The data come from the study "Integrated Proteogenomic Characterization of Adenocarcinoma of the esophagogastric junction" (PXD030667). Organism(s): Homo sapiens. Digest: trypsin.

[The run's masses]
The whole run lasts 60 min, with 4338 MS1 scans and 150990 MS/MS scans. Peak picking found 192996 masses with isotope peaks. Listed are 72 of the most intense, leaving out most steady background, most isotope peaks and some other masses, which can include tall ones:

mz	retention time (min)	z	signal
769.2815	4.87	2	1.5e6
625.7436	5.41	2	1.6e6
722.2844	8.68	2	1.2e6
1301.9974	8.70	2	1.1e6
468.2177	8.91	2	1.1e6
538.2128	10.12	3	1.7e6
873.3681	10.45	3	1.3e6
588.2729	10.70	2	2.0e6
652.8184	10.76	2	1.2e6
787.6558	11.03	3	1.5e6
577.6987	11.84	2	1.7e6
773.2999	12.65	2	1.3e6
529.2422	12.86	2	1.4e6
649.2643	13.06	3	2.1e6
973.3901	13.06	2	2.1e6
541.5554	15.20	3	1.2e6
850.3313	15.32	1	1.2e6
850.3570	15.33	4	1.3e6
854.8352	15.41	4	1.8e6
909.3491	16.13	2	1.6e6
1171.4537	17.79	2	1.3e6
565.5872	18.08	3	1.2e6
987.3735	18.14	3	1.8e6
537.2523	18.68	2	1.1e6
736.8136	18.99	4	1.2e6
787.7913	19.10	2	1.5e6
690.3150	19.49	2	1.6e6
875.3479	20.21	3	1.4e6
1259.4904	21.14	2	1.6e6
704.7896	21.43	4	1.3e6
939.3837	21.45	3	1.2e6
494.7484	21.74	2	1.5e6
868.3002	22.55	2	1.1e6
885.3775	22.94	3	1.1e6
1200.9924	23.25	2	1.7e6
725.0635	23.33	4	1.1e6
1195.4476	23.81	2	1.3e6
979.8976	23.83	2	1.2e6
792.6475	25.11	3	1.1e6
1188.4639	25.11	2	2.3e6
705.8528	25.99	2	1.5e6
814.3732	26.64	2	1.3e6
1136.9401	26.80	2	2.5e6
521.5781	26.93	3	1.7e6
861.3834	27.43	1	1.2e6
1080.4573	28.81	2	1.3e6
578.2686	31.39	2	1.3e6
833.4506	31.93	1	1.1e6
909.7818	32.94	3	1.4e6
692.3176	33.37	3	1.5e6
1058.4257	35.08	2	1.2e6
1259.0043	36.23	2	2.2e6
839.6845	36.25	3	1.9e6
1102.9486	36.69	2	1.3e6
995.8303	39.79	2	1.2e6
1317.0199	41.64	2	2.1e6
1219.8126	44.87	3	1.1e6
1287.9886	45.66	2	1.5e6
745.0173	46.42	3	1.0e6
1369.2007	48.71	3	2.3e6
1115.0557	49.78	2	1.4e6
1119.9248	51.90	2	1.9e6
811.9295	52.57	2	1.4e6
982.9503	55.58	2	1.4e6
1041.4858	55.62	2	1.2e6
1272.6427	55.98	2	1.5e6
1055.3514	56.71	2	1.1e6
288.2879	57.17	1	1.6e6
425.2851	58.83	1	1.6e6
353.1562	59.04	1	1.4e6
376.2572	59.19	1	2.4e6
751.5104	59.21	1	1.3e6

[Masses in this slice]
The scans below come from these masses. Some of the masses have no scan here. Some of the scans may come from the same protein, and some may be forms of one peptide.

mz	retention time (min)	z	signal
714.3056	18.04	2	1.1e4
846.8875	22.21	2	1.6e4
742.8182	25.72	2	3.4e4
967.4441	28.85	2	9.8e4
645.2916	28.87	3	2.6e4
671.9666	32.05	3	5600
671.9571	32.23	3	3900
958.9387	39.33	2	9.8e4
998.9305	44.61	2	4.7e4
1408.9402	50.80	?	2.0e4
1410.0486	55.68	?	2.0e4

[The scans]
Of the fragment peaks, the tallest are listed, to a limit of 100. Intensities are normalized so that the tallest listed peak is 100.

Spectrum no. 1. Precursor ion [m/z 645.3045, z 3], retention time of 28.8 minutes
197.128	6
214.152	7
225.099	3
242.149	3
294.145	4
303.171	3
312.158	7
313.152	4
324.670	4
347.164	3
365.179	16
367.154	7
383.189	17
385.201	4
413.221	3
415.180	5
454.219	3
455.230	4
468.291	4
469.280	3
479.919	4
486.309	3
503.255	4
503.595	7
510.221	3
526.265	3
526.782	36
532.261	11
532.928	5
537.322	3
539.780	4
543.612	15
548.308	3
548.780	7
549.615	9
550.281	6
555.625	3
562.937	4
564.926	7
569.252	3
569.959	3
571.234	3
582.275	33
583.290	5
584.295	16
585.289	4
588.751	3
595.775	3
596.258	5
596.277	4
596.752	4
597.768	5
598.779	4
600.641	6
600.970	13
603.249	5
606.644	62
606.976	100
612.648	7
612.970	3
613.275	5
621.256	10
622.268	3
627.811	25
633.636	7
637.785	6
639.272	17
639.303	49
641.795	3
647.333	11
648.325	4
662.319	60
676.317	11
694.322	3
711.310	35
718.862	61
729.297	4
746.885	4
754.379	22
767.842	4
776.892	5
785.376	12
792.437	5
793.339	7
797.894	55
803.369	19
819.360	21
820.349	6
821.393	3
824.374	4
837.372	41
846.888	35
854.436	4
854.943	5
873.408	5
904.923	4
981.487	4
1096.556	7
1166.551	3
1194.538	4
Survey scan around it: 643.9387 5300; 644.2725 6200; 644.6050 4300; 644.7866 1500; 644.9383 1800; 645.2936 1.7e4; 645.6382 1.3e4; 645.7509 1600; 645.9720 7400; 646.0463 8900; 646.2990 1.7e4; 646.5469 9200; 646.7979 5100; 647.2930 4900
Interpreted peaks:
m/z 468.291: y4
m/z 526.782: y10^2
m/z 584.295: y11^2 +D
m/z 627.811: y12^2 +S
m/z 711.310: y13^2 +S[Phospho]
m/z 803.369: y15^2 +AL
m/z 846.888: y16^2 +S
m/z 564.926: y16^3
m/z 242.149: b2 +QL
m/z 792.437: y7-17
m/z 662.319: y13-98^2
m/z 718.862: y14-98^2
m/z 754.379: y15-98^2
m/z 797.894: y16-98^2
m/z 854.436: y17-98^2
m/z 312.158: b3-17
m/z 383.189: b4-17
m/z 214.152: a2
m/z 612.648: p-98^3
m/z 639.303: p-18^3
m/z 197.128: internal-PV
m/z 854.943: y17-98^2 M+1
Best hit: QLSALS[Phospho]SDGEGQGRPVPR 98%
Source protein: ATP-binding cassette sub-family C member 3 (ABCC3, O15438)

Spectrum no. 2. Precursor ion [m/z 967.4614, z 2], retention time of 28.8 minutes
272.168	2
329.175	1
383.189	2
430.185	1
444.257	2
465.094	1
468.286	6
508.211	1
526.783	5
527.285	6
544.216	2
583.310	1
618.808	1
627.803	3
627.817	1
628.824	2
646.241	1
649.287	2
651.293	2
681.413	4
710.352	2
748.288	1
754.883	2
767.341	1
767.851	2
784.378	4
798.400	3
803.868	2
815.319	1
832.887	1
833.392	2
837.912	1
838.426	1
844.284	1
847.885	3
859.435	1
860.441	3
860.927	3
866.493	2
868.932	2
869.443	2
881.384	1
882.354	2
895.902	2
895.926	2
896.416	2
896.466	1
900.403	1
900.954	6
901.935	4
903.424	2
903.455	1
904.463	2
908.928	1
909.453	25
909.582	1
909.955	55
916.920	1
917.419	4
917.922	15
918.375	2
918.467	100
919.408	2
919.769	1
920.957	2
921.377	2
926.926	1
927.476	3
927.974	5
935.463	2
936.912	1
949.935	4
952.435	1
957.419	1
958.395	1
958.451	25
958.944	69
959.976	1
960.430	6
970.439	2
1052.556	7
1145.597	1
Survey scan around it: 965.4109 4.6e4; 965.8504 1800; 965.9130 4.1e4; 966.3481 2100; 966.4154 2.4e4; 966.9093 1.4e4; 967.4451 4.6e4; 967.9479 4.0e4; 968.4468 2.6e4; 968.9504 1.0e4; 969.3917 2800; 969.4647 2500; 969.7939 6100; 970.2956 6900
Interpreted peaks:
m/z 272.168: y2 +PR
m/z 468.286: y4 +PV
m/z 681.413: y6 +GR
m/z 866.493: y8 +GQ
m/z 1052.556: y10 +GE
m/z 526.783: y10^2
m/z 767.851: y14^2
m/z 903.424: y17^2 +LSA
m/z 767.341: b7
m/z 882.354: b8 +D
m/z 618.808: y12-98^2
m/z 383.189: b4-17
m/z 583.310: b6-17
m/z 784.378: b8-98
m/z 921.377: b9-18
m/z 970.439: b10-98
m/z 918.467: p-98^2
m/z 958.451: p-18^2
m/z 958.944: p-17^2
m/z 527.285: y10^2 M+1
Best hit: QLSALSS[Phospho]DGEGQGRPVPR 90%; or QLSALS[Phospho]SDGEGQGRPVPR 10%
Source protein: ATP-binding cassette sub-family C member 3 (ABCC3, O15438)

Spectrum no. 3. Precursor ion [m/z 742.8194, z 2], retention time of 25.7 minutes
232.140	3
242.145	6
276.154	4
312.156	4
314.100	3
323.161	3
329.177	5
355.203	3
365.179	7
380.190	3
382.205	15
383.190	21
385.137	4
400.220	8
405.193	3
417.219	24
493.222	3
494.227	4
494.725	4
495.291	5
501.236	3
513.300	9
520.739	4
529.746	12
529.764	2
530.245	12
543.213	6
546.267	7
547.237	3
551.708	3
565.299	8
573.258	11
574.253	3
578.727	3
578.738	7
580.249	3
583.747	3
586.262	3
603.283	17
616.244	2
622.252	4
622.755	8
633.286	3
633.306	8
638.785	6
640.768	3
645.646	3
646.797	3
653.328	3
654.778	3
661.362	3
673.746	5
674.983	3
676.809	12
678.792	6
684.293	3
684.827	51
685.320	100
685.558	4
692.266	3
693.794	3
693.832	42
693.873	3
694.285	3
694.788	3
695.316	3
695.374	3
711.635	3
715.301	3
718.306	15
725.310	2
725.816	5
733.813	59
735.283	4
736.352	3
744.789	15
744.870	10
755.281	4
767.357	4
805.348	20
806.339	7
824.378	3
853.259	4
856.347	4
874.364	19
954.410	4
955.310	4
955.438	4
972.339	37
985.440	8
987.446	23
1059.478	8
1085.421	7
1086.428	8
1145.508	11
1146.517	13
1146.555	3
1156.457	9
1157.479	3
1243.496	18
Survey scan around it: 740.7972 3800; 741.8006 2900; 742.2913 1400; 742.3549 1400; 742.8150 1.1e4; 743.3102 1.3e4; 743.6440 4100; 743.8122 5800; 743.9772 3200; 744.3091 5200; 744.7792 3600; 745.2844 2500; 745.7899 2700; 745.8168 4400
Against scan 2, the neutral mass is about 449.28 Da lighter. Moved by the same mass, divided by the ion's charge: scan 2's y8 to 417.219 (y4 here), y10 to 603.283 (y6 here), y14^2 to 543.213 (y10^2 here), y17^2 to 678.792 (y13^2 here).
Interpreted peaks:
m/z 232.140: y2 +GR
m/z 417.219: y4 +GQ
m/z 546.267: y5 +E
m/z 603.283: y6 +G
m/z 718.306: y7 +D
m/z 805.348: y8 +S
m/z 972.339: y9 +S[Phospho]
m/z 1085.421: y10 +L
m/z 543.213: y10^2
m/z 1156.457: y11 +A
m/z 578.738: y11^2
m/z 1243.496: y12 +S
m/z 622.252: y12^2
m/z 678.792: y13^2 +L
m/z 329.177: b3 +QLS
m/z 400.220: b4 +A
m/z 513.300: b5 +L
m/z 586.262: y6-17
m/z 874.364: y9-98
m/z 955.310: y9-17
m/z 987.446: y10-98
m/z 494.227: y10-98^2
m/z 529.746: y11-98^2
m/z 1145.508: y12-98
m/z 573.258: y12-98^2
m/z 312.156: b3-17
m/z 382.205: b4-18
m/z 383.190: b4-17
m/z 495.291: b5-18
m/z 693.832: p-98^2
m/z 733.813: p-18^2
m/z 494.725: y10-98^2 M+1
m/z 530.245: y11-98^2 M+1
m/z 1086.428: y10 M+1
m/z 1146.517: y12-98 M+1
Best hit: QLSALS[Phospho]SDGEGQGR 98%
Source protein: ATP-binding cassette sub-family C member 3 (ABCC3, O15438)

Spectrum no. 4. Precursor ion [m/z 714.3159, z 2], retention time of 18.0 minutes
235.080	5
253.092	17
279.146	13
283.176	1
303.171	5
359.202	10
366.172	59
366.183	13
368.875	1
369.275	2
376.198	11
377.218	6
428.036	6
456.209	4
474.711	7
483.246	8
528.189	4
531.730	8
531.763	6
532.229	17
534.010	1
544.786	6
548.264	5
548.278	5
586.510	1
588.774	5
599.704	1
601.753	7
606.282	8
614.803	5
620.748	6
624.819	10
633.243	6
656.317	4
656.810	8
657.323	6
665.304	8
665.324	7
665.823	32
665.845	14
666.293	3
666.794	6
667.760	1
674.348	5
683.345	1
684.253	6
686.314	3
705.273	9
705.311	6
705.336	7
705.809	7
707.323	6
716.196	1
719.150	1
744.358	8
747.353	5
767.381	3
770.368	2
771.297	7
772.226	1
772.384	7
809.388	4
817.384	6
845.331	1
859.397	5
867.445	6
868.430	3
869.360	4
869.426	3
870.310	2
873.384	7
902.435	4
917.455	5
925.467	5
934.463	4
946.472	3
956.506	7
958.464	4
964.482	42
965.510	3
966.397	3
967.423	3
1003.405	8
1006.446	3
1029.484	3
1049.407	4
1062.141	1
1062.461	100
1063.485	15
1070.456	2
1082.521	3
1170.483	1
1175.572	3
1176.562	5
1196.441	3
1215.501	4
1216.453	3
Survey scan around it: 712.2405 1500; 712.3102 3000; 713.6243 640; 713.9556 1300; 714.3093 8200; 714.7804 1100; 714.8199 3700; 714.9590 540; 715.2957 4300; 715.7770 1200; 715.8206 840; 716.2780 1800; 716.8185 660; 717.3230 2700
Interpreted peaks:
m/z 359.202: y3 +PSR
m/z 771.297: y7
m/z 1062.461: y10 +PPP
m/z 531.730: y10^2
m/z 656.810: y12^2 +HL
m/z 253.092: b2 +DH
m/z 366.172: b3 +L
m/z 657.323: b6 +PPP
m/z 744.358: b7 +S
m/z 902.435: b9 +SA
m/z 770.368: y8-98
m/z 867.445: y9-98
m/z 964.482: y10-98
m/z 235.080: b2-18
m/z 665.324: p-98^2
m/z 705.311: p-18^2
m/z 705.809: p-17^2
Best hit: DHLPPPSSAS[Phospho]PSR 90%; or DHLPPPSS[Phospho]ASPSR 5%
Source protein: UV-stimulated scaffold protein A (UVSSA, Q2YD98)

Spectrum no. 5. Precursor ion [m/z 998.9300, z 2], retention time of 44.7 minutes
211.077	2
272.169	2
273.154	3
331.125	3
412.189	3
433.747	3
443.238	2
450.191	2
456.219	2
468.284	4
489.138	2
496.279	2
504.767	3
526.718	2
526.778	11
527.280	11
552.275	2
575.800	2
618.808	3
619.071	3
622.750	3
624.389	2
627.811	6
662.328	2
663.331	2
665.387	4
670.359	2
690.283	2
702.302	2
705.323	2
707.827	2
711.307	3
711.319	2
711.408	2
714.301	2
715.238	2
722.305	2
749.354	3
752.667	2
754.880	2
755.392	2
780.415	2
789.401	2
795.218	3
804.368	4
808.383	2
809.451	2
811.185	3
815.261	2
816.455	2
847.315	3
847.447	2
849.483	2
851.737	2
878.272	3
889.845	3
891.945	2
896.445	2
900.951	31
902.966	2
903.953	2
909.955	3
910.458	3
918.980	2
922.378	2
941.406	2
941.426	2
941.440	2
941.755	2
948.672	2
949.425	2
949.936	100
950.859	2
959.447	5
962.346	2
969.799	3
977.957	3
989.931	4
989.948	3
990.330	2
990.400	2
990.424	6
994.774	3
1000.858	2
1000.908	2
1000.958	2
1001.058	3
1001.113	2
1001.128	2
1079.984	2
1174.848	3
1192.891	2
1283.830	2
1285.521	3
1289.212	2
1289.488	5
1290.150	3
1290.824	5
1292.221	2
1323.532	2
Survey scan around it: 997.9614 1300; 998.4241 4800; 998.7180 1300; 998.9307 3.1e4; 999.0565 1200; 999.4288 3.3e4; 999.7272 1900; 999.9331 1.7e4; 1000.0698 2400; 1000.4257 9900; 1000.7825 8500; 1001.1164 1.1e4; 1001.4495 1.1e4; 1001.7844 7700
Compared with scan 2, the neutral mass is about 62.94 Da heavier. Shared peaks include scan 2's y2, y4 and y10^2.
Interpreted peaks:
m/z 272.169: y2 +PR
m/z 468.284: y4 +PV
m/z 624.389: y5 +R
m/z 526.778: y10^2
m/z 627.811: y12^2 +SD
m/z 711.307: y13^2 +S[Phospho]
m/z 618.808: y12-18^2
m/z 702.302: y13-18^2
m/z 847.315: b8-98
m/z 949.936: p-98^2
m/z 990.400: p-17^2
m/z 527.280: y10^2 M+1
Best hit: [Gln->pyro-Glu]-QLS[Phospho]ALS[Phospho]SDGEGQGRPVPR 60%; or [Gln->pyro-Glu]-QLSALS[Phospho]S[Phospho]DGEGQGRPVPR 15%; or [Gln->pyro-Glu]-QLS[Phospho]ALSS[Phospho]DGEGQGRPVPR 10%
Source protein: ATP-binding cassette sub-family C member 3 (ABCC3, O15438)

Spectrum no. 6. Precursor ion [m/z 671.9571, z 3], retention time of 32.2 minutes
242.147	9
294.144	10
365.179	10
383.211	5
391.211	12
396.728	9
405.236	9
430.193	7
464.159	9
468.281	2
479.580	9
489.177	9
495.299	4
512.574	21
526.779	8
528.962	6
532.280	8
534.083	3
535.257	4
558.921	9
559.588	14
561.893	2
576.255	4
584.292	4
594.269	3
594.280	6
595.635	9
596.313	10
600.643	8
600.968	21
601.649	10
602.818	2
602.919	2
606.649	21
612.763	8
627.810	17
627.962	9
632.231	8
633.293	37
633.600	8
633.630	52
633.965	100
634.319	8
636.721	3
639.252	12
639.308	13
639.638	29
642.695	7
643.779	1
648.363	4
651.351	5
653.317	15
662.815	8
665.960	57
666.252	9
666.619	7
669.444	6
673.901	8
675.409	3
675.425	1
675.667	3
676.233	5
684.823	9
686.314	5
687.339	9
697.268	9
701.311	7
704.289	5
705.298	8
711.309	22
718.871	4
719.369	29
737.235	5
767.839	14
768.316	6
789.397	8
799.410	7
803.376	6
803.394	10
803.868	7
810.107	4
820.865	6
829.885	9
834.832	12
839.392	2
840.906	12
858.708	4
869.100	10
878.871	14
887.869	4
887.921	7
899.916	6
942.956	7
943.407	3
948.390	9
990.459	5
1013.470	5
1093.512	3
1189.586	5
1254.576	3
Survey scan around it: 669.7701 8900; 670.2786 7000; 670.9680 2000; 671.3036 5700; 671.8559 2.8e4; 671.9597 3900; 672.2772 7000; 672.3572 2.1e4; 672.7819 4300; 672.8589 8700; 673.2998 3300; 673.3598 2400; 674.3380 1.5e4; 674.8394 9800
Relative to scan 2, the neutral mass is about 79.94 Da heavier. The peaks in common include scan 2's y4, y10^2 and y14^2. Moved by the same mass, divided by the ion's charge: scan 2's y17^2 to 943.407.
Interpreted peaks:
m/z 468.281: y4
m/z 405.236: y7^2 +QGR
m/z 526.779: y10^2 +GEG
m/z 584.292: y11^2 +D
m/z 627.810: y12^2 +S
m/z 711.309: y13^2 +S[Phospho]
m/z 767.839: y14^2 +L
m/z 803.376: y15^2 +A
m/z 943.407: y17^2 +LS[Phospho]
m/z 242.147: b2 +QL
m/z 396.728: y7-17^2
m/z 718.871: y14-98^2
m/z 495.299: b5-98
m/z 639.308: p-98^3
m/z 665.960: p-18^3
m/z 639.638: p-98^3 M+1
Best hit: QLS[Phospho]ALS[Phospho]SDGEGQGRPVPR 95%
Source protein: ATP-binding cassette sub-family C member 3 (ABCC3, O15438)

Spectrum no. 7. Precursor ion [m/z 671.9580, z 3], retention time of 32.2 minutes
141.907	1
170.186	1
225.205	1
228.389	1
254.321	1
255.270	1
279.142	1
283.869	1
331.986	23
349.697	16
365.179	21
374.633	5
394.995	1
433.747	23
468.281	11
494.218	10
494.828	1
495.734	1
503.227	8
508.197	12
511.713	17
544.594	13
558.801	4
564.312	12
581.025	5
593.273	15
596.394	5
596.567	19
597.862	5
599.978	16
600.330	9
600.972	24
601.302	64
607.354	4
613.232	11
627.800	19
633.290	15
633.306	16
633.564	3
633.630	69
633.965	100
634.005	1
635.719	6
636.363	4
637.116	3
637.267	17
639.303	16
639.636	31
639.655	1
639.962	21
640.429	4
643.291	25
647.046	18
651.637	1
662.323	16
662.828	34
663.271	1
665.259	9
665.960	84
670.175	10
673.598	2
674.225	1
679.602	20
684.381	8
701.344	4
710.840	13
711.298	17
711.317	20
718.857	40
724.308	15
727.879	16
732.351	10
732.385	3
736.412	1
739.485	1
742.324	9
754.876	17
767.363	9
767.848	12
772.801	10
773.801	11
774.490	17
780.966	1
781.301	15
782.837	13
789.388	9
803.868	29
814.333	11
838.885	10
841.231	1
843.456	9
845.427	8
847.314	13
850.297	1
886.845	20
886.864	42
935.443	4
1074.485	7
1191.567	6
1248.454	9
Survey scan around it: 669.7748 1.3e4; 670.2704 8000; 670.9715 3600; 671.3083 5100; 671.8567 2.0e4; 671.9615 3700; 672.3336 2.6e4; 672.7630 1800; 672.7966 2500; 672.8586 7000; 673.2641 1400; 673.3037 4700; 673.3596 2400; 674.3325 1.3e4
Interpreted peaks:
m/z 433.747: y8^2
m/z 711.317: y13^2
m/z 767.848: y14^2 +L
m/z 886.864: y16^2 +S[Phospho]A
m/z 593.273: b5
m/z 847.314: b7 +SS[Phospho]
m/z 773.801: b14^2
m/z 662.323: y13-98^2
m/z 718.857: y14-98^2
m/z 663.271: b6-17
m/z 639.303: p-98^3
m/z 665.960: p-18^3
m/z 639.636: p-98^3 M+1
Best hit: QLS[Phospho]ALSS[Phospho]DGEGQGRPVPR 50%; or QLS[Phospho]ALS[Phospho]SDGEGQGRPVPR 40%
Source protein: ATP-binding cassette sub-family C member 3 (ABCC3, O15438)

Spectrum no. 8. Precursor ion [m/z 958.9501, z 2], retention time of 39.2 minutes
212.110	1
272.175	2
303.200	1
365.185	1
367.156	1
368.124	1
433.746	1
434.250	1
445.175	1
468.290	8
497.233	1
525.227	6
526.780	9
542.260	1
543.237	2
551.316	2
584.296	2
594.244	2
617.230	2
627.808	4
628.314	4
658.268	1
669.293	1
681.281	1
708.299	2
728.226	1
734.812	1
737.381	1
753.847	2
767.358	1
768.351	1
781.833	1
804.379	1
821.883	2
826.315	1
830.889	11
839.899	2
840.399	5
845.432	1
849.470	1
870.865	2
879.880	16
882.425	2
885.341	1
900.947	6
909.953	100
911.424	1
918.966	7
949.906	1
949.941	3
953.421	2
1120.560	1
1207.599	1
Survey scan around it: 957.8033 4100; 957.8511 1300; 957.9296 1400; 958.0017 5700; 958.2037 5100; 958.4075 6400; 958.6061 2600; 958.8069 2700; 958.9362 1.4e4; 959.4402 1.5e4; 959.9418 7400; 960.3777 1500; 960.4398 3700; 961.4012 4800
Compared with scan 1, the neutral mass is about 17.01 Da lighter. The peaks in common include scan 1's y4, y10^2, y11^2 and y12^2.
Interpreted peaks:
m/z 272.175: y2 +PR
m/z 468.290: y4 +PV
m/z 526.780: y10^2
m/z 584.296: y11^2 +D
m/z 627.808: y12^2 +S
m/z 849.470: y8-17
m/z 365.185: b4-18
m/z 767.358: b8-98
m/z 953.421: b10-98
m/z 909.953: p-98^2
m/z 949.941: p-18^2
m/z 628.314: y12^2 M+1
Best hit: [Gln->pyro-Glu]-QLSALS[Phospho]SDGEGQGRPVPR 50%; or [Gln->pyro-Glu]-QLS[Phospho]ALSSDGEGQGRPVPR 35%
Source protein: ATP-binding cassette sub-family C member 3 (ABCC3, O15438)

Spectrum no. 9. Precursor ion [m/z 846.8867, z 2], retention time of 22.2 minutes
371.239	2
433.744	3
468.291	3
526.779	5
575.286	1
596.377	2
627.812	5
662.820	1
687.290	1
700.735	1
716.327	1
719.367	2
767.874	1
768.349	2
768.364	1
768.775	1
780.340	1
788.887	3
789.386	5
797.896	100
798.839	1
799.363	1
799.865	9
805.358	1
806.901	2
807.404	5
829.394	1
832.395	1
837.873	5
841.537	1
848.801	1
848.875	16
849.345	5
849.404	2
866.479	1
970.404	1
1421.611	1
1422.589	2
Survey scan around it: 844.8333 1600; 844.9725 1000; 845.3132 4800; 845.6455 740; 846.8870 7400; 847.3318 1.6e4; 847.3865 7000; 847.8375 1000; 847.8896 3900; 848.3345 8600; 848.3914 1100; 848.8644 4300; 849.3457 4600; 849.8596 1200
Interpreted peaks:
m/z 371.239: y3 +VPR
m/z 468.291: y4 +P
m/z 866.479: y8
m/z 433.744: y8^2
m/z 526.779: y10^2 +GE
m/z 627.812: y12^2 +SD
m/z 1421.611: b14
m/z 575.286: y11-18^2
m/z 797.896: p-98^2
m/z 837.873: p-18^2
Best hit: SALS[Phospho]SDGEGQGRPVPR 40%; or S[Phospho]ALSSDGEGQGRPVPR 30%
Source protein: ATP-binding cassette sub-family C member 3 (ABCC3, O15438), if the peptide is right

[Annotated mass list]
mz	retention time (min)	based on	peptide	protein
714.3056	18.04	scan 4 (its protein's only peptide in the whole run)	DHLPPPSSAS[Phospho]PSR (site uncertain)	UVSSA (rests on one peptide)
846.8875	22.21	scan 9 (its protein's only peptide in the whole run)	SALS[Phospho]SDGEGQGRPVPR (only a guess)	ABCC3, if the peptide is right (rests on one peptide)
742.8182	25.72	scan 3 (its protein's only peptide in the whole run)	QLSALS[Phospho]SDGEGQGR	ABCC3 (rests on one peptide)
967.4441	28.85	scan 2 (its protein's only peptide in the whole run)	QLSALSS[Phospho]DGEGQGRPVPR (site uncertain)	ABCC3 (rests on one peptide)
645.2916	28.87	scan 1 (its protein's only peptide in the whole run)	QLSALS[Phospho]SDGEGQGRPVPR	ABCC3 (rests on one peptide)
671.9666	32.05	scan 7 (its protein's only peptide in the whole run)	QLS[Phospho]ALSS[Phospho]DGEGQGRPVPR (site uncertain)	ABCC3 (rests on one peptide)
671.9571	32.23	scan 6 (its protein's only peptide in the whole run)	QLS[Phospho]ALS[Phospho]SDGEGQGRPVPR	ABCC3 (rests on one peptide)
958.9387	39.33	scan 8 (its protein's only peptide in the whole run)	[Gln->pyro-Glu]-QLSALS[Phospho]SDGEGQGRPVPR (site uncertain)	ABCC3 (rests on one peptide)
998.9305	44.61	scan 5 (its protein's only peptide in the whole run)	[Gln->pyro-Glu]-QLS[Phospho]ALS[Phospho]SDGEGQGRPVPR (site uncertain)	ABCC3 (rests on one peptide)
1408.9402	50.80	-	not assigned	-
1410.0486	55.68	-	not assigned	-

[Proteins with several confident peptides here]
- Scans 1, 2, 3, 5, 6, 7 and 8: 2 peptides of ATP-binding cassette sub-family C member 3 (ABCC3, O15438). These scans cover residues 906-923 of its 1527 residues. Scan 9 may belong here too.